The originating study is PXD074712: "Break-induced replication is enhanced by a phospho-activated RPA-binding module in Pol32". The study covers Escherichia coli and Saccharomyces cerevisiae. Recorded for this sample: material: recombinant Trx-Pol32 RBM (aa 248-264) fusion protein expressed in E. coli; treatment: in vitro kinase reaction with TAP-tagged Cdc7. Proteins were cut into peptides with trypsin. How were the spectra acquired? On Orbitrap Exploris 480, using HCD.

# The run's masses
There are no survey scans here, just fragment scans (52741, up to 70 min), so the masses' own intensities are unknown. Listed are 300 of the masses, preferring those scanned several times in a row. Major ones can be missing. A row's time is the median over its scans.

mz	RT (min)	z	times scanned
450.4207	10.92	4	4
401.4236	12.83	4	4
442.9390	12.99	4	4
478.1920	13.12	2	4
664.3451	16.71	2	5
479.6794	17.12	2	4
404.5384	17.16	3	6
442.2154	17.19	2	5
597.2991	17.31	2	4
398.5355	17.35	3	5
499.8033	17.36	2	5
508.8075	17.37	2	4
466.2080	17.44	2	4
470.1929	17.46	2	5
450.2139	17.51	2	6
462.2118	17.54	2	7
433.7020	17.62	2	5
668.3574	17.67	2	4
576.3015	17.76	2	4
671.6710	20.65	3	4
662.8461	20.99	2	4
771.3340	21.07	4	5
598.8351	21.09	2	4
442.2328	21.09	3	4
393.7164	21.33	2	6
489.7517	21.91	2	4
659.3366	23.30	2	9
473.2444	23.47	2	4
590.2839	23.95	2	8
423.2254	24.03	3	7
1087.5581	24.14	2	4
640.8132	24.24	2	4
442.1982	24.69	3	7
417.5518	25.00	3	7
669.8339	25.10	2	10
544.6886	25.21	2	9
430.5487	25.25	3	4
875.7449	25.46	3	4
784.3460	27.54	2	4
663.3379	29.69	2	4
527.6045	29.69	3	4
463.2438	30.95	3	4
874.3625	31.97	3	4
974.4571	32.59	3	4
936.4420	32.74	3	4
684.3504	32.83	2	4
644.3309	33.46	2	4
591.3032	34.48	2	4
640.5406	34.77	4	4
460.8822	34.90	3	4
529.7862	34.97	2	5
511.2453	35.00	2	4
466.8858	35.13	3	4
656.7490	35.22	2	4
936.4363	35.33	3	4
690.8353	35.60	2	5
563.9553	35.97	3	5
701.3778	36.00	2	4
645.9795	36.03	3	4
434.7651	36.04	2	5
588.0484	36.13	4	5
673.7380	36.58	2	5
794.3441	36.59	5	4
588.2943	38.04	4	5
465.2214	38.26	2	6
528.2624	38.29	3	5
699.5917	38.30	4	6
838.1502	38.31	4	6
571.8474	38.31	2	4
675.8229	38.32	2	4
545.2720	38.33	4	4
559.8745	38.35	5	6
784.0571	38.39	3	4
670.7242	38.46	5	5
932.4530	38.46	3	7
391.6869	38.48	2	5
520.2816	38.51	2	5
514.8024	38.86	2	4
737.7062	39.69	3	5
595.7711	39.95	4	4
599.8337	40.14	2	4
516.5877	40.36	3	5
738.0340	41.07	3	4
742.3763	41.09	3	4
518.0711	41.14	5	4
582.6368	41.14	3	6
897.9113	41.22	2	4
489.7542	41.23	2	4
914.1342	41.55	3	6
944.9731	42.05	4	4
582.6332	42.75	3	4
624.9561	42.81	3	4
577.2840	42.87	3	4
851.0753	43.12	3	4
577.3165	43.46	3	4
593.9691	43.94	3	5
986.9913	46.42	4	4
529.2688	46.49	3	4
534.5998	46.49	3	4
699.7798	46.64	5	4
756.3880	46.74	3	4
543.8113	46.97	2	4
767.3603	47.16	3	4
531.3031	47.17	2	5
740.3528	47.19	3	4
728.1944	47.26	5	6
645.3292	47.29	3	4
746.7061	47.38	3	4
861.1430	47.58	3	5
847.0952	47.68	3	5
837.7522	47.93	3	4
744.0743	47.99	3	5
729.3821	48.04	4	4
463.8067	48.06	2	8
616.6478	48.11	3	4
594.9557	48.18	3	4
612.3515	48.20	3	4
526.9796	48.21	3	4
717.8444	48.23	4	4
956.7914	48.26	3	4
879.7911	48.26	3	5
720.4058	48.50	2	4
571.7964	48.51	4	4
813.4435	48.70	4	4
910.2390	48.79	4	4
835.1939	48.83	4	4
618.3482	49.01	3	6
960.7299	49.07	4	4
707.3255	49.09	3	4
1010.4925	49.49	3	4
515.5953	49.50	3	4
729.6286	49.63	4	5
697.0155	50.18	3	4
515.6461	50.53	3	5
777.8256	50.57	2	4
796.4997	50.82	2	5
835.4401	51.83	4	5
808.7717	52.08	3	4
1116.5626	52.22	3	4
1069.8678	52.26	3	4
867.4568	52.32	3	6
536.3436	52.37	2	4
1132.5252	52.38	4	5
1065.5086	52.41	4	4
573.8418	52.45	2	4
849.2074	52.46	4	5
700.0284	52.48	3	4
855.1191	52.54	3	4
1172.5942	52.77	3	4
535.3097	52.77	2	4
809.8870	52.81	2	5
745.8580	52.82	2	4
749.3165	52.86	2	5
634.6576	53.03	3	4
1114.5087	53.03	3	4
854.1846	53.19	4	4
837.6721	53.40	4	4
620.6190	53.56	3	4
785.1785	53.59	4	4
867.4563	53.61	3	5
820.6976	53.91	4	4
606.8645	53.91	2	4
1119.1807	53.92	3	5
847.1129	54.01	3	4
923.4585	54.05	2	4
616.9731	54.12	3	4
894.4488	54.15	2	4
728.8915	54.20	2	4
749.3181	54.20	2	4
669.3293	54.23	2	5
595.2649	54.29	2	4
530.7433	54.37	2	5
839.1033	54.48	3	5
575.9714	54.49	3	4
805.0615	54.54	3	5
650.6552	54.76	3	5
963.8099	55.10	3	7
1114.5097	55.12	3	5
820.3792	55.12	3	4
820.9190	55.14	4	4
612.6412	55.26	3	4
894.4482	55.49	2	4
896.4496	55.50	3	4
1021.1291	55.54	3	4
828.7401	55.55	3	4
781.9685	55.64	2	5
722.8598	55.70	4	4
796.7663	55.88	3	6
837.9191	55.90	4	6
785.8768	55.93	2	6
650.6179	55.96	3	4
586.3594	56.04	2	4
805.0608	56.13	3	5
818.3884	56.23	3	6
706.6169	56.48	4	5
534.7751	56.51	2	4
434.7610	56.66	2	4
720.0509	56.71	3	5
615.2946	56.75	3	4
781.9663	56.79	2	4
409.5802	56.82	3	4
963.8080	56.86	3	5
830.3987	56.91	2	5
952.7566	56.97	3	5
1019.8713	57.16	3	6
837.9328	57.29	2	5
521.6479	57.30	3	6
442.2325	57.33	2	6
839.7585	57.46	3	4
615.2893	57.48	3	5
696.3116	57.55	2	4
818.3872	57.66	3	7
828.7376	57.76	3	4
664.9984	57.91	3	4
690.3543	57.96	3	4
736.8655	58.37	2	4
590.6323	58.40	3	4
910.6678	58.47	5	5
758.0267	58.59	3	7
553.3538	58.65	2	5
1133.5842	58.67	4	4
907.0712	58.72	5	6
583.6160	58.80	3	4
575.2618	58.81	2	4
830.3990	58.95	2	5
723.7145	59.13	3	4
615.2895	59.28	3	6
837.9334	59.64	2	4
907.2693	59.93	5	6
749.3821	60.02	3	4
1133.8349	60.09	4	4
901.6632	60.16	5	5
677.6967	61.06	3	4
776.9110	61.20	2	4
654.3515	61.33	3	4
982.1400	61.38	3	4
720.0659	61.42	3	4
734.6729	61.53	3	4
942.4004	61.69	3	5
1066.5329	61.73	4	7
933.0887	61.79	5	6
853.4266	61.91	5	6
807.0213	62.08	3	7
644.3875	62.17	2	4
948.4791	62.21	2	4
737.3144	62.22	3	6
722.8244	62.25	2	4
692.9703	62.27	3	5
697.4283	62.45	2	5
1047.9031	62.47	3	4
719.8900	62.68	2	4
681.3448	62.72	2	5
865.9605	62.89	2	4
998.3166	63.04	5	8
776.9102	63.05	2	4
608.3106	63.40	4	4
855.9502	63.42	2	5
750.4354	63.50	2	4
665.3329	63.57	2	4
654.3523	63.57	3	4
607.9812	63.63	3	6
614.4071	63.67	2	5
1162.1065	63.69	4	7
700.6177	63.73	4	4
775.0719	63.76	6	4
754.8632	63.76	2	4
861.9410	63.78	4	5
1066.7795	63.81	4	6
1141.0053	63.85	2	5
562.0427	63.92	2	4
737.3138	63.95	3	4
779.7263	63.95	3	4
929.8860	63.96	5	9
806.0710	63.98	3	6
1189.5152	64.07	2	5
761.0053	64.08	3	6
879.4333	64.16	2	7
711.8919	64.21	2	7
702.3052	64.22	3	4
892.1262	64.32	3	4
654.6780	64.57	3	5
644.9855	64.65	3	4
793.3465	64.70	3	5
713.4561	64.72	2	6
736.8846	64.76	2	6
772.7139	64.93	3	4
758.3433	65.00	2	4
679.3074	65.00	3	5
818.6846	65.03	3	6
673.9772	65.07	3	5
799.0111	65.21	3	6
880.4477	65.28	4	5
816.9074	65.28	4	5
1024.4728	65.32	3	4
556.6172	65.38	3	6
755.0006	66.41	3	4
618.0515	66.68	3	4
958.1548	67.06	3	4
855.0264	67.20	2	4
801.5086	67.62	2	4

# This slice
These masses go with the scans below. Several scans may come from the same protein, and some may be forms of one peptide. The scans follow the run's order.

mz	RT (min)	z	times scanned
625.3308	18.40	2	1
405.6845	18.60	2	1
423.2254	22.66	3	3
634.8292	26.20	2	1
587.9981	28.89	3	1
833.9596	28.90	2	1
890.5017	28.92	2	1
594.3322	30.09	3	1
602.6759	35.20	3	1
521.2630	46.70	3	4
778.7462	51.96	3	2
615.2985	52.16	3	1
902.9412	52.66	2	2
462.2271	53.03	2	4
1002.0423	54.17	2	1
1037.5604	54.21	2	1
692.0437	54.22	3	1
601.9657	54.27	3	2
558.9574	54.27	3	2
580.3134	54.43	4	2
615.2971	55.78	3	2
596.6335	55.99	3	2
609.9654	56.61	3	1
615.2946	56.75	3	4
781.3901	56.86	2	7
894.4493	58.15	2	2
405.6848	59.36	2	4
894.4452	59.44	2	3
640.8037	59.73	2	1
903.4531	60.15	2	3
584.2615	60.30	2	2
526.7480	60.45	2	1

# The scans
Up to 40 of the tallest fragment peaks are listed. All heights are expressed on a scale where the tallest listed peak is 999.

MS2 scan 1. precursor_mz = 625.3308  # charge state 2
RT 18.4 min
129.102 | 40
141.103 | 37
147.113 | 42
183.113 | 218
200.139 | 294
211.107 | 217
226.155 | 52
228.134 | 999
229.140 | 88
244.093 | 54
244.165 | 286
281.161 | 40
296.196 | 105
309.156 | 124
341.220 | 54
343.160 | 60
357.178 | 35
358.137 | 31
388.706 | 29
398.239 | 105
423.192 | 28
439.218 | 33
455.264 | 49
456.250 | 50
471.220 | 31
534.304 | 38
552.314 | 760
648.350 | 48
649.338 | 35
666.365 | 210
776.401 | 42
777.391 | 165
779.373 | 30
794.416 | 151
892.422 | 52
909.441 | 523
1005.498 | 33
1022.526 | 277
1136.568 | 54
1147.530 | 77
Call: LNIDQNPGT(-18.01)APK
ID confidence: fairly confident, 85%
Next best: other (doubtful, 15%)
Peaks accounted for:
ion	m/z
y1-H2O	129.102
y1	147.113
a2	200.139
b2-NH3	211.107
y2-H2O	226.155
b2	228.134
b2 isotope	229.140
int(DQ)	244.093
y2	244.165
int(PGT(-18.01)A)	309.156
b3	341.220
int(NID)	343.160
int(IDQ)	357.178
int(DQN)	358.137
y8-H2O^2+	388.706
y4	398.239
b4-NH3	439.218
y5	455.264
b4	456.250
int(NIDQ)	471.220
y6-H2O	534.304
y6	552.314
y7-H2O	648.350
y8-H2O	776.401
b7-H2O	777.391
y8	794.416
y9-NH3	892.422
y9	909.441
y10-NH3	1005.498
y10	1022.526
y11	1136.568

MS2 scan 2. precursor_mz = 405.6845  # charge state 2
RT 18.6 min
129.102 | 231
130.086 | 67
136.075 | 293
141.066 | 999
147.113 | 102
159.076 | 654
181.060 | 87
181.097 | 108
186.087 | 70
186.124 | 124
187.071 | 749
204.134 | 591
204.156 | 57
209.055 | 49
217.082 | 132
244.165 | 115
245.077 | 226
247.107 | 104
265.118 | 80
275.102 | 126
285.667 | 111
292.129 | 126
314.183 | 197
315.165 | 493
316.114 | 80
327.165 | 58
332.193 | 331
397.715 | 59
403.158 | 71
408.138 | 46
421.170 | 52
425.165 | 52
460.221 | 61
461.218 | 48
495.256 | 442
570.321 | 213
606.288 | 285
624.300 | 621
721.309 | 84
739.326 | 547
Call: ADEYQGK
ID confidence: confident, 99%
Peaks accounted for:
ion	m/z
y1-H2O	129.102
y1-NH3	130.086
imm. Y	136.075
y1	147.113
a2	159.076
int(QG)	186.087
y2-H2O	186.124
b2	187.071
y2	204.134
int(DE-CO)	217.082
int(DE)	245.077
int(YQ)	292.129
y3-H2O	314.183
y3-NH3	315.165
b3	316.114
y3	332.193
int(EYQ-H2O)	403.158
int(DEY)	408.138
int(EYQ)	421.170
y4	495.256
y5-H2O	606.288
y5	624.300
y6-H2O	721.309
y6	739.326

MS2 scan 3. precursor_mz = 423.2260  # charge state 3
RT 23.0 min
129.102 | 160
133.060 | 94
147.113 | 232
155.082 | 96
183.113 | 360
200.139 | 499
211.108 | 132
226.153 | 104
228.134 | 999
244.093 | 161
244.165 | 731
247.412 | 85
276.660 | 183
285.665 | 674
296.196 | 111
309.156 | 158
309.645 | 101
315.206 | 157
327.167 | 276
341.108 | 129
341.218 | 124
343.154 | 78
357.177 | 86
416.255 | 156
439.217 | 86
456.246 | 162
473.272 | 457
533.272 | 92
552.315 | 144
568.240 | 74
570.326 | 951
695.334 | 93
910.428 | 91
Relative to scan 1, this peptide measures about 18.01 Da heavier. Shared peaks include that scan's b2, b3, b4, y1 and y2. Shifted by that mass: that scan's y4 to 416.255, y5 to 473.272, y6 to 570.326.
Call: LNIDQNPGTAPK
ID confidence: confident, 99%
Peaks accounted for:
ion	m/z
y1-H2O	129.102
y1	147.113
int(PG)	155.082
a2	200.139
b2-NH3	211.108
y2-H2O	226.153
b2	228.134
int(DQ)	244.093
y2	244.165
y6-H2O^2+	276.660
y6^2+	285.665
y3	315.206
int(PGTA)	327.167
b3	341.218
int(IDQ)	357.177
y4	416.255
b4-NH3	439.217
b4	456.246
y5	473.272
y6-H2O	552.315
y6	570.326
y9-NH3	910.428

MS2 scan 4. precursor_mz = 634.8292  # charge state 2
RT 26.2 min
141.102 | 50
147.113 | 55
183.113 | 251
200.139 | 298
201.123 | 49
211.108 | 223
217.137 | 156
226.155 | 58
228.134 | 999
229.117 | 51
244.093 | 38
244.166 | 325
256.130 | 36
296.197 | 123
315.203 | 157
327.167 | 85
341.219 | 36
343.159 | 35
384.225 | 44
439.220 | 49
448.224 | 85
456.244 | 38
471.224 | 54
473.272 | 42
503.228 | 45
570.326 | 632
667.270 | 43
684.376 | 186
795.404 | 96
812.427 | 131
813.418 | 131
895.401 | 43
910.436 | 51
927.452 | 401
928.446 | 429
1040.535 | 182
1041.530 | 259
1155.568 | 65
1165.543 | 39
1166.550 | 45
Against scan 3, this peptide measures about 0.99 Da heavier. Recurring here: that scan's b2, b3, b4, y1, y2, y3, y5 and y6.
Call: LNIDQ(+0.98)NPGTAPK
ID confidence: leaning, 80%
Next best: LNIDQN(+0.98)PGTAPK (doubtful, 20%)
The fragments leave the site open.
Fragments explained for the first candidate:
ion	m/z
y1	147.113
a2	200.139
int(ID-CO)	201.123
b2-NH3	211.108
y2-H2O	226.155
b2	228.134
int(ID)	229.117
int(Q(+0.98)N)	244.093
y2	244.166
int(PGT)	256.130
y3	315.203
int(PGTA)	327.167
b3	341.219
int(NID)	343.159
b4-NH3	439.220
b4	456.244
y5	473.272
y6	570.326
y7	684.376
y8-H2O	795.404
y8	813.418
y9-H2O	910.436
y9	928.446
y10	1041.530
y11	1155.568

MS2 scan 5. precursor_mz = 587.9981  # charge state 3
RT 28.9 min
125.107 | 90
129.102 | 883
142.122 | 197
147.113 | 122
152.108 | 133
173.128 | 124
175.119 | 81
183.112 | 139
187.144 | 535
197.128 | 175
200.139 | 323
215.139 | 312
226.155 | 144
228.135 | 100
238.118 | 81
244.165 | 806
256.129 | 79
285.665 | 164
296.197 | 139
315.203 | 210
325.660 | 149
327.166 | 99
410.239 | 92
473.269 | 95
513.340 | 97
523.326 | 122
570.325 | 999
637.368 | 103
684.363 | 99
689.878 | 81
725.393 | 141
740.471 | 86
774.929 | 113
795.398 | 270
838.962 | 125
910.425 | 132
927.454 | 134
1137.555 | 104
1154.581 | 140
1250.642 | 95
Call: unidentified

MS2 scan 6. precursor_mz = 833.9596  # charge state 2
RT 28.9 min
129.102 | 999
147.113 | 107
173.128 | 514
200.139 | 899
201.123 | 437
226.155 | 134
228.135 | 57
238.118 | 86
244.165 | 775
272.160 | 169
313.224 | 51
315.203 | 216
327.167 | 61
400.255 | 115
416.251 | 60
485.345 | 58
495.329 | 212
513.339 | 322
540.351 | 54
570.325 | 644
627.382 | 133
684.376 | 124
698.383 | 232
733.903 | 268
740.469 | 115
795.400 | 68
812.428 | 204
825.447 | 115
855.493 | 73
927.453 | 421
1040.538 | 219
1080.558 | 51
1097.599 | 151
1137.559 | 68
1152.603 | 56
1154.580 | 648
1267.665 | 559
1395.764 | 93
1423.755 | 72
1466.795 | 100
Compared with scan 3, this peptide measures about 399.25 Da heavier. Shared peaks include scan 3's y1, y2, y3, y4 and y6. Shifted by that mass: scan 3's b2 to 627.382 (b6 here), b3 to 740.469 (b7 here), b4 to 855.493 (b8 here).
Call: TVAKLNIDQNPGTAPK
ID confidence: confident, 99%
Peaks accounted for:
ion	m/z
y1-H2O	129.102
y1	147.113
a2	173.128
int(AK)	200.139
b2	201.123
y2-H2O	226.155
int(LN)	228.135
y2	244.165
b3	272.160
int(AKL)	313.224
y3	315.203
int(PGTA)	327.167
b4	400.255
y4	416.251
a5	485.345
b5-H2O	495.329
b5	513.339
y6	570.325
b6	627.382
y13^2+	698.383
y14^2+	733.903
b7	740.469
y8-NH3	795.400
y8	812.428
parent-NH3^2+	825.447
b8	855.493
y9	927.453
y10	1040.538
b10	1097.599
y11-NH3	1137.559
y11	1154.580
y12	1267.665
y13	1395.764
b14	1423.755
y14	1466.795

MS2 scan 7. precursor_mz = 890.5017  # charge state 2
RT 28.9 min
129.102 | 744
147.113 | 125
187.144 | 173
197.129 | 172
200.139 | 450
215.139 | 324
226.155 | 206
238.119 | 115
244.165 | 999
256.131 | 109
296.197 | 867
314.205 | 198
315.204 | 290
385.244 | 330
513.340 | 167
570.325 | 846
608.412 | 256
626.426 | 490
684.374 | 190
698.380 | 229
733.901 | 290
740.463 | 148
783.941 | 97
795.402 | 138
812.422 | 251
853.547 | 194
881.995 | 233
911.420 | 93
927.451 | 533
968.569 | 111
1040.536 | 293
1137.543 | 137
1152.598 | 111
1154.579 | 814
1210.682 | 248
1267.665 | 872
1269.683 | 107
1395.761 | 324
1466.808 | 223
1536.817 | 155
Compared with scan 6, this peptide measures about 113.08 Da heavier. The peaks in common include scan 6's y9, y10, y11, y12, y13, y13^2+, y14 and y14^2+. Moved by the same mass: scan 6's b2 to 314.205 (b3 here), b3 to 385.244 (b4 here), b4 to 513.340 (b5 here), b5 to 626.426 (b6 here), b6 to 740.463 (b7 here).
Call: LTVAKLNIDQNPGTAPK
ID confidence: confident, 99%
Peaks accounted for:
ion	m/z
y1-H2O	129.102
y1	147.113
a2	187.144
b2-H2O	197.129
int(AK)	200.139
b2	215.139
y2-H2O	226.155
int(PGT-H2O)	238.119
y2	244.165
int(PGT)	256.131
b3-H2O	296.197
b3	314.205
y3	315.204
b4	385.244
b5	513.340
y6	570.325
b6-H2O	608.412
b6	626.426
y7	684.374
y13^2+	698.380
y14^2+	733.901
b7	740.463
y8-NH3	795.402
y8	812.422
b8	853.547
parent-NH3^2+	881.995
y9	927.451
b9	968.569
y10	1040.536
y11-NH3	1137.543
y11	1154.579
b11	1210.682
y12	1267.665
y13	1395.761
y14	1466.808
b15	1536.817

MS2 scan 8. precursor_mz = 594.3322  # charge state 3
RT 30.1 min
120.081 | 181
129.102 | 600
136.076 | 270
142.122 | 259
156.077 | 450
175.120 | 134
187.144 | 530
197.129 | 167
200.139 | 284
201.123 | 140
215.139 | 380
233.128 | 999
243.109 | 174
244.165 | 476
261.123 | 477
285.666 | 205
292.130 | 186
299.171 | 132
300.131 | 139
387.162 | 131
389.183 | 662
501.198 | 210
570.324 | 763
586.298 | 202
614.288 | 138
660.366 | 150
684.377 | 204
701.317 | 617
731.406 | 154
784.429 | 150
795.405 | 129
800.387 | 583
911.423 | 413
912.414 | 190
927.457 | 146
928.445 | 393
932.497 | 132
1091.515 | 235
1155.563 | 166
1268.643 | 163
Against scan 7, this peptide measures about 0.99 Da heavier. The peaks in common include scan 7's b2, y2, y6 and y9. Shifted by that mass: that scan's y11 to 1155.563, y12 to 1268.643.
Call: LTVAKLN(+0.98)IDQNPGTAPK
ID confidence: leaning, 70%
Next best: LTVAKLNIDQN(+0.98)PGTAPK (doubtful, 10%); other (doubtful, 20%)
The fragments leave the site open.
Fragments explained for the first candidate:
ion	m/z
y1-H2O	129.102
a2	187.144
b2-H2O	197.129
b2	215.139
y2	244.165
y6^2+	285.666
y6	570.324
y8-NH3	795.405
y9	927.457
y11	1155.563
y12	1268.643

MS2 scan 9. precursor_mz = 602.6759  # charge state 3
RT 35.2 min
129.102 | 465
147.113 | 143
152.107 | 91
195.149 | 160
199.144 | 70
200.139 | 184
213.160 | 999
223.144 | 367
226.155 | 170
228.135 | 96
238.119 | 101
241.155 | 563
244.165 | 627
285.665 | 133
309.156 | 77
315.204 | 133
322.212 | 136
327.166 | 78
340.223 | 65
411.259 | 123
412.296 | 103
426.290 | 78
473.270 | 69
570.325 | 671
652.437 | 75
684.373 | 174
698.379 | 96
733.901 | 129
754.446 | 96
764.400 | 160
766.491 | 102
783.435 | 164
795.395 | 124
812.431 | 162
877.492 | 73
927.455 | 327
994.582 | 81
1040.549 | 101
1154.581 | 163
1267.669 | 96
Against scan 7, the neutral mass is about 26.02 Da heavier. The peaks in common include that scan's y7, y8, y9, y10, y11, y12, y13^2+ and y14^2+. Moved by the same mass: that scan's b2 to 241.155, b3 to 340.223, b4 to 411.259, b6 to 652.437, b7 to 766.491.
Call: (+26.02)-LTVAKLNIDQNPGTAPK
ID confidence: fairly confident, 90%
Peaks accounted for:
ion	m/z
y1-H2O	129.102
y1	147.113
int(AK)	200.139
a2	213.160
b2-H2O	223.144
y2-H2O	226.155
y5-H2O^2+	228.135
b2	241.155
y2	244.165
y6^2+	285.665
y3	315.204
b3-H2O	322.212
int(PGTA)	327.166
b3	340.223
b4	411.259
y5	473.270
y6	570.325
b6	652.437
y7	684.373
y13^2+	698.379
y14^2+	733.901
b7	766.491
y15^2+	783.435
y8-NH3	795.395
y8	812.431
y9	927.455
b9	994.582
y10	1040.549
y11	1154.581
y12	1267.669

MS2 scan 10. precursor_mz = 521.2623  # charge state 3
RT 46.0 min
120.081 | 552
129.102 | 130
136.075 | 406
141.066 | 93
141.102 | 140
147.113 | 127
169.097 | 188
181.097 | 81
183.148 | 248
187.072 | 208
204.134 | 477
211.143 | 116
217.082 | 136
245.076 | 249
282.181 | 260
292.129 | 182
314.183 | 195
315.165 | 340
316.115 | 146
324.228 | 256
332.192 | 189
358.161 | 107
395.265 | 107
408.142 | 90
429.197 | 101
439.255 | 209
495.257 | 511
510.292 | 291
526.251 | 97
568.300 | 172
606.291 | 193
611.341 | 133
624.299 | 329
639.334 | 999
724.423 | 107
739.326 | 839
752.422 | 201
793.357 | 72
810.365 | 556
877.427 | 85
Against scan 2, this peptide measures about 751.41 Da heavier. The peaks in common include scan 2's y1, y2, y3, y4, y5 and y6.
Call: APILDEIADEYQGK
ID confidence: confident, 99%
Peaks accounted for:
ion	m/z
y1-H2O	129.102
imm. Y	136.075
a2	141.102
y1	147.113
b2	169.097
int(PI-CO)	183.148
int(AD)	187.072
y2	204.134
int(PI)	211.143
int(DE-CO)	217.082
int(DE)	245.076
b3	282.181
int(YQ)	292.129
y3-H2O	314.183
y3-NH3	315.165
int(ADE)	316.115
int(PIL)	324.228
y3	332.192
int(LDE)	358.161
b4	395.265
int(DEY)	408.142
int(DEIA)	429.197
int(PILD)	439.255
y4	495.257
b5	510.292
int(PILDE)	568.300
y5-H2O	606.291
a6	611.341
y5	624.299
b6	639.334
a7	724.423
y6	739.326
b7	752.422
y7	810.365

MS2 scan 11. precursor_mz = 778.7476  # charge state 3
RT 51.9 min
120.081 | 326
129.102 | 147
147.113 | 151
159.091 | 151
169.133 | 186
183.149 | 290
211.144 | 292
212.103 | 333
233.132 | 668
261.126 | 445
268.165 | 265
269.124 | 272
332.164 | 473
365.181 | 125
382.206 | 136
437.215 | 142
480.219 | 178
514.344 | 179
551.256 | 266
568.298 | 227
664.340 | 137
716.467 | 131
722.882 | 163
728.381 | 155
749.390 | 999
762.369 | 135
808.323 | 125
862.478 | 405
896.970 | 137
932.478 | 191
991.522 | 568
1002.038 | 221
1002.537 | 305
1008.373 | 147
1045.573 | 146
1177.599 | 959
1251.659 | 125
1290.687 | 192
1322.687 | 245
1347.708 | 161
Call: M(+15.99)IAPILDEIADEYQGKLTVAK
ID confidence: fairly confident, 90%
Peaks accounted for:
ion	m/z
y1-H2O	129.102
y1	147.113
a2	233.132
b2	261.126
b3-CH4SO	268.165
b3	332.164
int(PILDE)	568.298
y7	716.467
y16^2+	896.970
y18^2+	1002.038
y18^2+ isotope	1002.537
y11	1251.659
y12	1322.687

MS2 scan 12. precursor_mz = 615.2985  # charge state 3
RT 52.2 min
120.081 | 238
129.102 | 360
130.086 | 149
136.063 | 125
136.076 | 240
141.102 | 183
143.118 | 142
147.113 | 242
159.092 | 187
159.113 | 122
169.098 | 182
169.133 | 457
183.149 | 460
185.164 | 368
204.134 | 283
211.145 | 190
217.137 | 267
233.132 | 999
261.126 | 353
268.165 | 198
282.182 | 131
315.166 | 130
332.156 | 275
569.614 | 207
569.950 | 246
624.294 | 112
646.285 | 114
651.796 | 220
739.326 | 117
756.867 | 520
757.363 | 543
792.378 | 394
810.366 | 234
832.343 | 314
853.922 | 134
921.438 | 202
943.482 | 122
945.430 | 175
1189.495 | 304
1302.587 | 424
Compared with scan 11, the neutral mass is about 490.35 Da lighter. Recurring here: scan 11's b2 and y1. Moved by the same mass, divided by the ion's charge: that scan's y12 to 832.343 (y7 here), y16^2+ to 651.796 (y11^2+ here), y18^2+ to 756.867 (y13^2+ here).
Call: M(+15.99)IAPILDEIADEYQGK plus a sodium ion in place of a proton (+21.982 Da), site not determined
ID confidence: fairly confident, 90%
Peaks accounted for:
ion	m/z
y1-H2O	129.102
y1-NH3	130.086
imm. Y	136.076
int(AP-CO)	141.102
y1	147.113
int(AP)	169.098
int(PI-CO)	183.149
y2	204.134
int(PI)	211.145
a2	233.132
b2	261.126
b3-CH4SO	268.165
int(IAP)	282.182
y3-NH3	315.166
y5	646.285
y11^2+	651.796
y13^2+	756.867
y13^2+ isotope	757.363
y14^2+	792.378
y7	832.343
y8	945.430
y10	1189.495
y11	1302.587

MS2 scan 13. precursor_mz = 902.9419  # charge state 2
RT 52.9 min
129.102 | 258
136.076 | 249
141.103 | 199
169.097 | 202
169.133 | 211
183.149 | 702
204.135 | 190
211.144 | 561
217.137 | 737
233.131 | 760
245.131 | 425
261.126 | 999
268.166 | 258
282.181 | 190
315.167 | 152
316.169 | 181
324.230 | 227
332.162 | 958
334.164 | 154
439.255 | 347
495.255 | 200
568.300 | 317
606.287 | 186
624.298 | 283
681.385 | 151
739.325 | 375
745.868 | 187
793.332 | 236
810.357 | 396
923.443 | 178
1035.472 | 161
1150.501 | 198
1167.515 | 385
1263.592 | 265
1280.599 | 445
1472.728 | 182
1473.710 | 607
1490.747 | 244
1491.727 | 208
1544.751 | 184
Call: unassigned

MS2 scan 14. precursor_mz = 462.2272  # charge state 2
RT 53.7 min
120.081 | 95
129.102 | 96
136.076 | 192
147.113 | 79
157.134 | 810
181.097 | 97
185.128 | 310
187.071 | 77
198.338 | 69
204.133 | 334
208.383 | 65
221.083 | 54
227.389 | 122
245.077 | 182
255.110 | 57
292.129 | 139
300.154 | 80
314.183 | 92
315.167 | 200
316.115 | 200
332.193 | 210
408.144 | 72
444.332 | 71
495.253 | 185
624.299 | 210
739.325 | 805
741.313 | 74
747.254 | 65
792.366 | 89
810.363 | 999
Compared with scan 2, the neutral mass is about 113.09 Da heavier. The peaks in common include scan 2's y1, y2, y3, y4, y5 and y6. Moved by the same mass: scan 2's b2 to 300.154 (b3 here).
Call: IADEYQGK
ID confidence: confident, 99%
Peaks accounted for:
ion	m/z
y1-H2O	129.102
imm. Y	136.076
y1	147.113
a2	157.134
b2	185.128
int(AD)	187.071
y2	204.133
int(DE)	245.077
int(YQ)	292.129
b3	300.154
y3-H2O	314.183
y3-NH3	315.167
int(ADE)	316.115
y3	332.193
y4	495.253
y5	624.299
y6	739.325
y7	810.363

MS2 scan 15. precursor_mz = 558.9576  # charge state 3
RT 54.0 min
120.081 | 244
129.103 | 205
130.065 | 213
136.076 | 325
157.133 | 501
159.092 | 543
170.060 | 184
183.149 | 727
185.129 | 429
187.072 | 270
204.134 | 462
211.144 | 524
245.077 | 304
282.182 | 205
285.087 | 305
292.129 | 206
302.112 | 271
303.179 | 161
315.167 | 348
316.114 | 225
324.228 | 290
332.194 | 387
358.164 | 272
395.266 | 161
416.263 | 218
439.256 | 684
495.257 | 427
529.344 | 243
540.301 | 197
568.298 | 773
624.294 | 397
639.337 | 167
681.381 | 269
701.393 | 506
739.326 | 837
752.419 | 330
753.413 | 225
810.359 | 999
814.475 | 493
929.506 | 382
Against scan 10, the neutral mass is about 113.09 Da heavier. Recurring here: that scan's y2, y3, y4, y5, y6 and y7. Moved by the same mass: scan 10's b2 to 282.182 (b3 here), b3 to 395.266 (b4 here), b6 to 752.419 (b7 here).
Call: IAPILDEIADEYQGK
ID confidence: confident, 99%
Peaks accounted for:
ion	m/z
y1-H2O	129.103
imm. Y	136.076
a2	157.133
b2	185.129
y2	204.134
b3	282.182
y3-NH3	315.167
int(ADE)	316.114
int(PIL)	324.228
y3	332.194
int(LDE)	358.164
b4	395.266
int(PILD)	439.256
y4	495.257
int(PILDE)	568.298
y5	624.294
int(PILDEI)	681.381
y6	739.326
b7	752.419
y7	810.359

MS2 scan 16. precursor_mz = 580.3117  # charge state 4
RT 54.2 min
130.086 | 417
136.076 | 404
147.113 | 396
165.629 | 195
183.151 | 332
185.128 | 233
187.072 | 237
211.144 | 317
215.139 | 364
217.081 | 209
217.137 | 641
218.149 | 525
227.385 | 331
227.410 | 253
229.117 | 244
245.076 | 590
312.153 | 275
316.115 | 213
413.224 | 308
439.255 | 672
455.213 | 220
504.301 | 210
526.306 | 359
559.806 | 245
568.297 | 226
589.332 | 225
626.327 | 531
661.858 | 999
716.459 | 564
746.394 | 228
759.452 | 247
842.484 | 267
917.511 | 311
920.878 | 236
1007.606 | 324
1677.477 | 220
Call: MIAPILDEIADEYQGKLTVAK
ID confidence: fairly confident, 90%
Peaks accounted for:
ion	m/z
y1-NH3	130.086
imm. Y	136.076
y1	147.113
int(PI-CO)	183.151
int(IA)	185.128
int(AD)	187.072
int(PI)	211.144
int(LT)	215.139
int(DE-CO)	217.081
a2	217.137
y2	218.149
int(LD)	229.117
int(DE)	245.076
int(ADE)	316.115
b4	413.224
int(PILD)	439.255
y9^2+	504.301
b5	526.306
y10-H2O^2+	559.806
int(PILDE)	568.297
y11^2+	626.327
y12^2+	661.858
y7	716.459
y9	1007.606

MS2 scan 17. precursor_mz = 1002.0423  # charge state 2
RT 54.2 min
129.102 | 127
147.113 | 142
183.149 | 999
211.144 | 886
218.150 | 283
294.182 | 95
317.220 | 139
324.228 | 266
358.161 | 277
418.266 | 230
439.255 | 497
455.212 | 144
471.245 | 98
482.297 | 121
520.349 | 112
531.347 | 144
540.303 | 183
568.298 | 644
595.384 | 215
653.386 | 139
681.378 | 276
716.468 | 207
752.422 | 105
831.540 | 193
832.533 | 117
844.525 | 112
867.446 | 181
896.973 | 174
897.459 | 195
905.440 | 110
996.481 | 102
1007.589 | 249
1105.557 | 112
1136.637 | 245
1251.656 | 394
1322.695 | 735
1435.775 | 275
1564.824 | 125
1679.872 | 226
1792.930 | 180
Compared with scan 16, this peptide measures about 315.15 Da lighter. The peaks in common include that scan's y1, y2, y7 and y9.
Call: PILDEIADEYQGKLTVAK
ID confidence: confident, 99%
Peaks accounted for:
ion	m/z
y1-H2O	129.102
y1	147.113
a2	183.149
b2	211.144
y2	218.150
y3	317.220
b3	324.228
int(LDE)	358.161
y4	418.266
b4	439.255
int(ILDE)	471.245
y5	531.347
a5	540.303
b5	568.298
a6	653.386
b6	681.378
y7	716.468
b7	752.422
y8	844.525
b8	867.446
y16^2+	896.973
b9	996.481
y9	1007.589
y10	1136.637
y11	1251.656
y12	1322.695
y13	1435.775
y14	1564.824
y16	1792.930

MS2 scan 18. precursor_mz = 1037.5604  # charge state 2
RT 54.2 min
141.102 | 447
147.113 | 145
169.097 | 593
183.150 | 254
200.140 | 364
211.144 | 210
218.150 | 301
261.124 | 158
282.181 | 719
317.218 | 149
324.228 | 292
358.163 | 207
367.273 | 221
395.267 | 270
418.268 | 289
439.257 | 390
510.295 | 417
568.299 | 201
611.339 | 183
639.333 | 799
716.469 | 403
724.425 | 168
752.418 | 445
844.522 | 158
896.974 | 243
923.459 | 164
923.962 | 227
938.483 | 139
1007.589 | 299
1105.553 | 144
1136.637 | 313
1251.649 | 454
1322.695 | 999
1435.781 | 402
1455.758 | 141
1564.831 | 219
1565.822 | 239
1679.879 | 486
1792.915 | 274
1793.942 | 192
Compared with scan 17, the neutral mass is about 71.04 Da heavier. The peaks in common include that scan's y9, y10, y11, y12, y13, y14, y16 and y16^2+. Moved by the same mass: scan 17's b2 to 282.181 (b3 here), b3 to 395.267 (b4 here), b4 to 510.295 (b5 here), b5 to 639.333 (b6 here), b6 to 752.418 (b7 here).
Call: APILDEIADEYQGKLTVAK
ID confidence: confident, 99%
Peaks accounted for:
ion	m/z
a2	141.102
y1	147.113
b2	169.097
int(PI-CO)	183.150
y2-H2O	200.140
int(PI)	211.144
y2	218.150
b3	282.181
y3	317.218
int(PIL)	324.228
int(LDE)	358.163
a4	367.273
b4	395.267
y4	418.268
int(PILD)	439.257
b5	510.295
int(PILDE)	568.299
a6	611.339
b6	639.333
y7	716.469
a7	724.425
b7	752.418
y8	844.522
y16^2+	896.974
b9	938.483
y9	1007.589
y10	1136.637
y11	1251.649
y12	1322.695
y13	1435.781
y14	1564.831
y14 isotope	1565.822
y15	1679.879
y16	1792.915

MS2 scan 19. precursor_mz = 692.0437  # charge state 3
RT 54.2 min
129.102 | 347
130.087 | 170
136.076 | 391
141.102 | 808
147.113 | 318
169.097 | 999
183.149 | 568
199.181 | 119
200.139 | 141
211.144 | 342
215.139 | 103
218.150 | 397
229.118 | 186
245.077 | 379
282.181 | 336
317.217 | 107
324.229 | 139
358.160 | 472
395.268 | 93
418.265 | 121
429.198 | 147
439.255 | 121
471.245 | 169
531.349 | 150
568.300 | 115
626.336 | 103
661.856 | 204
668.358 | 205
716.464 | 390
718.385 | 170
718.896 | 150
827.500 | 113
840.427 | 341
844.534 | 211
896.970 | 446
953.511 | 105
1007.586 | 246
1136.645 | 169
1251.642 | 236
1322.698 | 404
The same neutral mass as scan 18, in a different charge state and at about the same time. Shared peaks include scan 18's y4, y7, y8, y9, y10, y11, y12 and y16^2+.
Call: APILDEIADEYQGKLTVAK
ID confidence: confident, 99%
Peaks accounted for:
ion	m/z
y1-H2O	129.102
y1-NH3	130.087
imm. Y	136.076
a2	141.102
y1	147.113
b2	169.097
int(PI-CO)	183.149
y2-H2O	200.139
int(PI)	211.144
int(LT)	215.139
y2	218.150
int(LD)	229.118
int(DE)	245.077
b3	282.181
y3	317.217
int(PIL)	324.229
int(LDE)	358.160
b4	395.268
y4	418.265
int(DEIA)	429.198
int(PILD)	439.255
int(ILDE)	471.245
y5	531.349
int(PILDE)	568.300
y11^2+	626.336
y12^2+	661.856
y18^3+	668.358
y7	716.464
y13^2+	718.385
y8-NH3	827.500
y15^2+	840.427
y8	844.534
y16^2+	896.970
y17^2+	953.511
y9	1007.586
y10	1136.645
y11	1251.642
y12	1322.698

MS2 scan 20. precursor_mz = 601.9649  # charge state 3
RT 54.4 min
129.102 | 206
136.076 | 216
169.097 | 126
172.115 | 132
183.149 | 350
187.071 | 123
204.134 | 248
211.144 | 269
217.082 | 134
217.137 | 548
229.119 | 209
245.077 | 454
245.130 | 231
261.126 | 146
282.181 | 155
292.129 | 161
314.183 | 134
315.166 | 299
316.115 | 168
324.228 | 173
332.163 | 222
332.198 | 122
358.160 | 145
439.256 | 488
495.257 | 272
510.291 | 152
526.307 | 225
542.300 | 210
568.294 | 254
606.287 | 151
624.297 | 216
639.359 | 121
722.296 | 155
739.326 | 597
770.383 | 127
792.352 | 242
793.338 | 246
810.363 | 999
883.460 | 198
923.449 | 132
Call: M(+15.99)IAPILD(-18.01)EIADEYQGK
ID confidence: tentative, 45%
Next best: M(+15.99)IAPILDE(-18.01)IADEYQGK (tentative, 40%)
The fragments leave the site open.
Fragments explained for the first candidate:
ion	m/z
y1-H2O	129.102
imm. Y	136.076
int(AP)	169.097
int(PI-CO)	183.149
int(AD)	187.071
y2	204.134
int(PI)	211.144
int(DE-CO)	217.082
int(DE)	245.077
b2	261.126
int(IAP)	282.181
int(YQ)	292.129
y3-H2O	314.183
y3-NH3	315.166
int(ADE)	316.115
int(PIL)	324.228
b3	332.163
y4	495.257
b5	542.300
y5-H2O	606.287
y5	624.297
y6-NH3	722.296
y6	739.326
y7-H2O	792.352
y7-NH3	793.338
y7	810.363
y8	923.449

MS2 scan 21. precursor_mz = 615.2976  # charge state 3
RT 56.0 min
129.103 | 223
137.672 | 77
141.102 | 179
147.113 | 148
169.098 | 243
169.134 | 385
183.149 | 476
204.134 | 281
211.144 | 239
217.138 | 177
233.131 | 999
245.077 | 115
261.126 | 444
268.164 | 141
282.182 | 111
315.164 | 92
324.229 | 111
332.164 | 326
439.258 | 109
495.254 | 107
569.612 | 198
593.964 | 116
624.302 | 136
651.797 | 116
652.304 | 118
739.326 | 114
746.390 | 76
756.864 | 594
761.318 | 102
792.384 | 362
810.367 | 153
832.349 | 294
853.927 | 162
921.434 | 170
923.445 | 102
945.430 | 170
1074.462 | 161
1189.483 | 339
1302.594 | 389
The same precursor as scan 12, but 4 min later. A modification may sit on another residue here, which would move the fragments between the two sites. The peaks in common include scan 12's b2, y1, y2, y10, y11, y11^2+, y13^2+ and y14^2+.
Call: M(+15.99)IAPILDEIADEYQGK, carrying a sodium ion in place of a proton (+21.982 Da) at an undetermined site
ID confidence: fairly confident, 90%
Peaks accounted for:
ion	m/z
y1-H2O	129.103
int(AP-CO)	141.102
y1	147.113
int(AP)	169.098
int(PI-CO)	183.149
y2	204.134
int(PI)	211.144
a2	233.131
int(DE)	245.077
b2	261.126
b3-CH4SO	268.164
int(IAP)	282.182
y3-NH3	315.164
int(PIL)	324.229
b3	332.164
int(PILD)	439.258
y4	495.254
parent-CH4SO^3+	593.964
y5	624.302
y11^2+	651.797
y11^2+ isotope	652.304
y6	739.326
y13^2+	756.864
y14^2+	792.384
y7	810.367
b8	921.434
y8	923.445
y9	1074.462
y10	1189.483
y11	1302.594

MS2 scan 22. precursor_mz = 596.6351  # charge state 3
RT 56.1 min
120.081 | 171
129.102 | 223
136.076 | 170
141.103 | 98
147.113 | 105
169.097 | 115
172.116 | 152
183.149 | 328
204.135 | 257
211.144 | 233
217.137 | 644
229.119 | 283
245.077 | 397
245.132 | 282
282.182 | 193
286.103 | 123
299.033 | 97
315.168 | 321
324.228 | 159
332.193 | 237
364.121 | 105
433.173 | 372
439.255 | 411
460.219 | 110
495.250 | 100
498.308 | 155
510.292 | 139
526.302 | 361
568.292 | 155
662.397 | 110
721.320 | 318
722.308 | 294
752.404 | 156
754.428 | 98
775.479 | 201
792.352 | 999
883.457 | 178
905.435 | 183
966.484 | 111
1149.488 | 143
Call: MIAPILDEIAD(-18.01)EYQGK
ID confidence: tentative, 45%
Next best: MIAPILDEIADE(-18.01)YQGK (tentative, 40%)
The fragments leave the site open.
Fragments explained for the first candidate:
ion	m/z
y1-H2O	129.102
imm. Y	136.076
int(AP-CO)	141.103
y1	147.113
int(AP)	169.097
int(PI-CO)	183.149
y2	204.135
int(PI)	211.144
a2	217.137
int(LD)	229.119
int(DE)	245.077
b2	245.132
int(IAP)	282.182
y3-NH3	315.168
int(PIL)	324.228
y3	332.193
int(PILD)	439.255
y4	495.250
a5	498.308
b5	526.302
y6	721.320
b7	754.428
y7	792.352
b8	883.457
y8	905.435
y10	1149.488

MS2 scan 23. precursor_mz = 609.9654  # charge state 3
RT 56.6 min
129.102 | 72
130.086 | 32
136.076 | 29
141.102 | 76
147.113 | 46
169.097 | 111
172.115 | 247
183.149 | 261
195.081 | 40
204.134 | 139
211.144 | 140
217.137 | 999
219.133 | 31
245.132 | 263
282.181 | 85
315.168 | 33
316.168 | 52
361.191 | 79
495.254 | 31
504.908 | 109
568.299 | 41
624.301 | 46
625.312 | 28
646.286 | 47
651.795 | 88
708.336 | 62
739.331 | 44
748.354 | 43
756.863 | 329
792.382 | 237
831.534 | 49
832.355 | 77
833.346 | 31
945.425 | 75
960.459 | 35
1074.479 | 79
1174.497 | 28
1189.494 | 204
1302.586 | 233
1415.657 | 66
Relative to scan 21, the neutral mass is about 16.00 Da lighter. Recurring here: scan 21's y2, y4, y9, y10, y11, y11^2+, y13^2+ and y14^2+. Moved by the same mass: scan 21's b2 to 245.132, b3 to 316.168.
Call: MIAPILDEIADEYQGK, carrying a sodium ion in place of a proton (+21.982 Da) at an undetermined site
ID confidence: fairly confident, 90%
Peaks accounted for:
ion	m/z
y1-H2O	129.102
y1-NH3	130.086
imm. Y	136.076
int(AP-CO)	141.102
y1	147.113
int(AP)	169.097
int(PI-CO)	183.149
y2	204.134
int(PI)	211.144
a2	217.137
b2	245.132
int(IAP)	282.181
y3-NH3	315.168
b3	316.168
y4	495.254
y13^3+	504.908
int(PILDE)	568.299
y5	646.286
y11^2+	651.795
y12^2+	708.336
y13-NH3^2+	748.354
y13^2+	756.863
y14^2+	792.382
y7	832.355
y8	945.425
y9	1074.479
y10	1189.494
y11	1302.586
y12	1415.657

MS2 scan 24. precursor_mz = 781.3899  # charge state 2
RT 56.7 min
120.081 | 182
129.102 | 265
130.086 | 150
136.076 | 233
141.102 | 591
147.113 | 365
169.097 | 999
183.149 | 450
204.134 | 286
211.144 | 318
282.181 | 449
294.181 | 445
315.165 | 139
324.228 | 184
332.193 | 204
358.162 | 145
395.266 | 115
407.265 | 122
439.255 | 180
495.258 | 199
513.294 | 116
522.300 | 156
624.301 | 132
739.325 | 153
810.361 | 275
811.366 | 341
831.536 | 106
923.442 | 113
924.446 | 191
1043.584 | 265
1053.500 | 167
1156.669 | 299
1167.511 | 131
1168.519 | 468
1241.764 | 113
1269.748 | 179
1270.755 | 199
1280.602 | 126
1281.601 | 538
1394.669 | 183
The same neutral mass as scan 10, in a different charge state, but 11 min later. Shared peaks include that scan's b4, y1, y2, y3, y4, y5, y6 and y7.
Call: APILDEIADEYQGK
ID confidence: confident, 99%
Peaks accounted for:
ion	m/z
y1-H2O	129.102
y1-NH3	130.086
imm. Y	136.076
a2	141.102
y1	147.113
b2	169.097
int(PI-CO)	183.149
y2	204.134
int(PI)	211.144
b3	282.181
y3-NH3	315.165
int(PIL)	324.228
y3	332.193
int(LDE)	358.162
b4	395.266
int(PILD)	439.255
y4	495.258
y5	624.301
y6	739.325
y7	810.361
y8	923.442
y10	1167.511
y11	1280.602

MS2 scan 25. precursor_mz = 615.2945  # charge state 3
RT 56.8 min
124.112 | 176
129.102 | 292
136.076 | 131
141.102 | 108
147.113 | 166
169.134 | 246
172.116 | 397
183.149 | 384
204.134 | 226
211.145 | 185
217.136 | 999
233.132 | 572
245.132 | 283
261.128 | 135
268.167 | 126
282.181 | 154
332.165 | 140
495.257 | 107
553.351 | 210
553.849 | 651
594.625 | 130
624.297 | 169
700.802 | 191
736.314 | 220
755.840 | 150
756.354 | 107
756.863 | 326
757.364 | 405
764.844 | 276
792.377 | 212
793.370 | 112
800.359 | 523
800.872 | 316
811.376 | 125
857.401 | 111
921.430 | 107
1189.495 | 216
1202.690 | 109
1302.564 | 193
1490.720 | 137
The same precursor as scan 21. A modification may sit on another residue here, which would move the fragments between the two sites. Recurring here: scan 21's b8, y1, y2, y4, y5, y10, y13^2+ and y14^2+.
Call: M(+15.99)IAPILDEIADEYQGK + a sodium ion in place of a proton (+21.982 Da) (site open)
ID confidence: fairly confident, 90%
Peaks accounted for:
ion	m/z
y1-H2O	129.102
imm. Y	136.076
y1	147.113
y2	204.134
a2	233.132
b2	261.128
b3-CH4SO	268.167
int(IAP)	282.181
b3	332.165
y4	495.257
y5	624.297
y13^2+	756.863
y13^2+ isotope	757.364
y14^2+	792.377
b8	921.430
y10	1189.495
y11	1302.564

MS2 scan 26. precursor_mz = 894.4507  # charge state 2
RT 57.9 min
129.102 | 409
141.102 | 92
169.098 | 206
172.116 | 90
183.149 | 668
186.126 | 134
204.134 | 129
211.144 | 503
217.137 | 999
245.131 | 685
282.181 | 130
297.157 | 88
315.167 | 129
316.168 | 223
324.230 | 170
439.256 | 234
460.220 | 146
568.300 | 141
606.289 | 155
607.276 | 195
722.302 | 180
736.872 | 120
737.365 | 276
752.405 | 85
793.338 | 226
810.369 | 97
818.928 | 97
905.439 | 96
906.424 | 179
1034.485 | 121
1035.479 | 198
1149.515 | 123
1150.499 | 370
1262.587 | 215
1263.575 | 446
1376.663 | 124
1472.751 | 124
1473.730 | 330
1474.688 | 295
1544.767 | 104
Call: not identified

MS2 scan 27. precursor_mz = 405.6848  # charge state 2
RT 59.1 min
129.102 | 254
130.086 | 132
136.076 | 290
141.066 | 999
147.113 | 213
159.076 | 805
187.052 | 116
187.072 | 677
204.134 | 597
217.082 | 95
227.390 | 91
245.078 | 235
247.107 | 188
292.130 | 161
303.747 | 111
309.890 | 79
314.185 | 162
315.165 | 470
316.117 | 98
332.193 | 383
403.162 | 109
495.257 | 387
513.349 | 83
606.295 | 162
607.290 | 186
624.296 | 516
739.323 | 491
Same precursor as scan 2, but 41 min later. Recurring here: that scan's b2, b3, y1, y2, y3, y4, y5 and y6.
Call: ADEYQGK
ID confidence: confident, 99%
Peaks accounted for:
ion	m/z
y1-H2O	129.102
y1-NH3	130.086
imm. Y	136.076
y1	147.113
a2	159.076
b2	187.072
y2	204.134
int(DE-CO)	217.082
int(DE)	245.078
int(YQ)	292.130
y3-H2O	314.185
y3-NH3	315.165
b3	316.117
y3	332.193
y4	495.257
y5-H2O	606.295
y5	624.296
y6	739.323

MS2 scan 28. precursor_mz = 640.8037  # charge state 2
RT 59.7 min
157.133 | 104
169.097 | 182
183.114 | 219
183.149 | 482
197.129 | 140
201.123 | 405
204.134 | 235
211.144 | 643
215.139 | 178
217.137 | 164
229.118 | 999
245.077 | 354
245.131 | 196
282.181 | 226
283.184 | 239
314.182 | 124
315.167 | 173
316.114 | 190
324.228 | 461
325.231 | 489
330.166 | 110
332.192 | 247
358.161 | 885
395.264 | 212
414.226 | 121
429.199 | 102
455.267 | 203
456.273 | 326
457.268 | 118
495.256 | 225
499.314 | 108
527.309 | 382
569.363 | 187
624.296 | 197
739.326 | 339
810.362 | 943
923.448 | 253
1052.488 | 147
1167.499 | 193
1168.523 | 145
Against scan 10, the neutral mass is about 281.17 Da lighter. Recurring here: scan 10's y2, y3, y4, y5, y6 and y7. Moved by the same mass: that scan's b5 to 229.118 (b2 here), b6 to 358.161 (b3 here).
Call: LDEIADEYQGK
ID confidence: confident, 99%
Peaks accounted for:
ion	m/z
a2	201.123
y2	204.134
b2	229.118
int(DE)	245.077
y3-H2O	314.182
y3-NH3	315.167
int(ADE)	316.114
a3	330.166
y3	332.192
b3	358.161
int(DEIA)	429.199
y4	495.256
y5	624.296
y6	739.326
y7	810.362
y8	923.448
y9	1052.488

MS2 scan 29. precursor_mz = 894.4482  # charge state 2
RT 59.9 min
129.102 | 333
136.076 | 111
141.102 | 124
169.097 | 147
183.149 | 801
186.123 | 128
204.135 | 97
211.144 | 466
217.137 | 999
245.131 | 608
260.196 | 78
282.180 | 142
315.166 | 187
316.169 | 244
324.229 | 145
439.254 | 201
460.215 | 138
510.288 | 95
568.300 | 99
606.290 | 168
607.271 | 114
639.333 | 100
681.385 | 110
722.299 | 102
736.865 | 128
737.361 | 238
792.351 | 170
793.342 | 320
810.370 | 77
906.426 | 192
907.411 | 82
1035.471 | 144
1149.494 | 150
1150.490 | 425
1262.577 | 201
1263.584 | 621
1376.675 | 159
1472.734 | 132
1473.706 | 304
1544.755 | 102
Call: MIAPILDEIADE(-18.01)YQGK
ID confidence: doubtful, 25%
Next best: MIAPILDEIAD(-18.01)EYQGK (doubtful, 5%); other (leaning, 70%)
The fragments leave the site open.
Fragments explained for the first candidate:
ion	m/z
y1-H2O	129.102
imm. Y	136.076
y2-H2O	186.123
y2	204.135
a2	217.137
b2	245.131
int(IAP)	282.180
y3-NH3	315.166
b3	316.169
int(PIL)	324.229
int(PILD)	439.254
int(PILDE)	568.300
y5	606.290
int(PILDEI)	681.385
y13^2+	736.865
y7	792.351
y10	1149.494
y11	1262.577
y13	1472.734

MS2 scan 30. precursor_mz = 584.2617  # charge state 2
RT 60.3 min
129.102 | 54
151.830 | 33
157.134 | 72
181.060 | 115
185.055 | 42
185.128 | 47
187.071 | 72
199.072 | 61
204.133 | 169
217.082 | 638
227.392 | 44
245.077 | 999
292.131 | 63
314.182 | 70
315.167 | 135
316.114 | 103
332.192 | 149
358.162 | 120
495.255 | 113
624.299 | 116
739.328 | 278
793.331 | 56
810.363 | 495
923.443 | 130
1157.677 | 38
Relative to scan 28, this peptide measures about 113.08 Da lighter. Recurring here: that scan's y2, y3, y4, y5, y6, y7 and y8. Shifted by that mass: scan 28's b3 to 245.077 (b2 here).
Call: DEIADEYQGK
ID confidence: confident, 99%
Peaks accounted for:
ion	m/z
y1-H2O	129.102
int(IA-CO)	157.134
int(IA)	185.128
int(AD)	187.071
y2	204.133
a2	217.082
b2	245.077
int(YQ)	292.131
y3-H2O	314.182
y3-NH3	315.167
int(ADE)	316.114
y3	332.192
b3	358.162
y4	495.255
y5	624.299
y6	739.328
y7-NH3	793.331
y7	810.363
y8	923.443

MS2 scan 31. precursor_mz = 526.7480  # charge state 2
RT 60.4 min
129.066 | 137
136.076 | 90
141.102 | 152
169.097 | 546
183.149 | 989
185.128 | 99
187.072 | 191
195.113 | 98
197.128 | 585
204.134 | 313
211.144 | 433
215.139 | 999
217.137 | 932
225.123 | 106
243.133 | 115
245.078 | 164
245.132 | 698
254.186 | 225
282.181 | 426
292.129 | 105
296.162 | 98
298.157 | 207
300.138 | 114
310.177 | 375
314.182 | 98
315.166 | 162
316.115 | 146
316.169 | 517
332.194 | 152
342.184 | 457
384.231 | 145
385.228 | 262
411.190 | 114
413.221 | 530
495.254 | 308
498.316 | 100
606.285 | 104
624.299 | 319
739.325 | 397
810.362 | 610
Compared with scan 30, this peptide measures about 115.03 Da lighter. The peaks in common include scan 30's y2, y3, y4, y5, y6 and y7. Shifted by that mass: that scan's b3 to 243.133 (b2 here).
Call: EIADEYQGK
ID confidence: confident, 99%
Peaks accounted for:
ion	m/z
imm. Y	136.076
y2	204.134
a2	215.139
b2-H2O	225.123
b2	243.133
b3-H2O	296.162
y3-H2O	314.182
y3-NH3	315.166
int(ADE)	316.115
y3	332.194
b4-H2O	411.190
y4	495.254
y5-H2O	606.285
y5	624.299
y6	739.325
y7	810.362

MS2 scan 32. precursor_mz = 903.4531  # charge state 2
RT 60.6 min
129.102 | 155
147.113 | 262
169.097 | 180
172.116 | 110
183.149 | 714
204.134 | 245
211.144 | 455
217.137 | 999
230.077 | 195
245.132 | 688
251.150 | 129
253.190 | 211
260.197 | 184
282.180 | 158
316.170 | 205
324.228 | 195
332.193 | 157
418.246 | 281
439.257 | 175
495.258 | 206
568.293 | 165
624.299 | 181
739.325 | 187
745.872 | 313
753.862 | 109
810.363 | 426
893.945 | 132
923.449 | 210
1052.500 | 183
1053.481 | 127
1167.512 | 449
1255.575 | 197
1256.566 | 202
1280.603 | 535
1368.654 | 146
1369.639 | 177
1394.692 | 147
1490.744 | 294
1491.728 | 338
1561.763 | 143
Compared with scan 23, the neutral mass is about 21.98 Da lighter. Recurring here: that scan's b2, b3, y1, y2 and y4. Shifted by that mass: scan 23's y5 to 624.299, y7 to 810.363, y8 to 923.449, y9 to 1052.500, y10 to 1167.512.
Call: MIAPILDEIADEYQGK
ID confidence: confident, 99%
Peaks accounted for:
ion	m/z
y1-H2O	129.102
y1	147.113
int(AP)	169.097
int(PI-CO)	183.149
y2	204.134
int(PI)	211.144
a2	217.137
b2	245.132
int(IAP)	282.180
b3	316.170
int(PIL)	324.228
y3	332.193
int(PILD)	439.257
y4	495.258
y5	624.299
y6	739.325
y13^2+	745.872
y7	810.363
y8	923.449
y9	1052.500
y10	1167.512
y11	1280.603
y13	1490.744
y14	1561.763

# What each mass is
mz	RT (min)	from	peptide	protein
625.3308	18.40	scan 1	LNIDQNPGT(-18.01)APK	trxA
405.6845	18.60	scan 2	ADEYQGK	trxA
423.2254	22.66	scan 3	LNIDQNPGTAPK	trxA
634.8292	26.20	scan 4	LNIDQ(+0.98)NPGTAPK (site uncertain)	trxA
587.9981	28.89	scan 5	unknown	-
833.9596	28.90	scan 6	TVAKLNIDQNPGTAPK	trxA
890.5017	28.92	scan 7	LTVAKLNIDQNPGTAPK	trxA
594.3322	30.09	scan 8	LTVAKLN(+0.98)IDQNPGTAPK (site uncertain)	trxA
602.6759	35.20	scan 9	(+26.02)-LTVAKLNIDQNPGTAPK	trxA
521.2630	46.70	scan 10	APILDEIADEYQGK	trxA
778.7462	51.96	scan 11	M(+15.99)IAPILDEIADEYQGKLTVAK	trxA
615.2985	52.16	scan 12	M(+15.99)IAPILDEIADEYQGK with a sodium ion in place of a proton (+21.982 Da) (unlocalised)	trxA
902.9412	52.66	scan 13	unknown	-
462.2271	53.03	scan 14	IADEYQGK	trxA
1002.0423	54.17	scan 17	PILDEIADEYQGKLTVAK	trxA
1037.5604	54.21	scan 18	APILDEIADEYQGKLTVAK	trxA
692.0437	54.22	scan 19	APILDEIADEYQGKLTVAK	trxA
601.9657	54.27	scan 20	M(+15.99)IAPILD(-18.01)EIADEYQGK (site uncertain)	trxA
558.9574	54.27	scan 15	IAPILDEIADEYQGK	trxA
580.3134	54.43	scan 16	MIAPILDEIADEYQGKLTVAK	trxA
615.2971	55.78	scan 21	M(+15.99)IAPILDEIADEYQGK with a sodium ion in place of a proton (+21.982 Da) (unlocalised)	trxA
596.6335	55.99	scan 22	MIAPILDEIAD(-18.01)EYQGK (site uncertain)	trxA
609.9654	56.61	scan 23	MIAPILDEIADEYQGK plus a sodium ion in place of a proton (+21.982 Da), site not determined	trxA
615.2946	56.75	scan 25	M(+15.99)IAPILDEIADEYQGK + a sodium ion in place of a proton (+21.982 Da) (site open)	trxA
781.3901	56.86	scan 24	APILDEIADEYQGK	trxA
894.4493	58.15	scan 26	unknown	-
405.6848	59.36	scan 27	ADEYQGK	trxA
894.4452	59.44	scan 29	MIAPILDEIADE(-18.01)YQGK (only a guess)	trxA, if the peptide is right
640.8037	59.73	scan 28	LDEIADEYQGK	trxA
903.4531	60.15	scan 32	MIAPILDEIADEYQGK	trxA
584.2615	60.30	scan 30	DEIADEYQGK	trxA
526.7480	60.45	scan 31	EIADEYQGK	trxA

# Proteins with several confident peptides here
- Scans 1, 2, 3, 4, 6, 7, 8, 9, 10, 11, 12, 14, 15, 16, 17, 18, 19, 20, 21, 22, 23, 24, 25, 27, 28, 30, 31 and 32: 14 peptides of Thioredoxin 1 (trxA, P0AA27). These scans cover residues 38-70 of its 109 residues. Scan 29 may belong here too.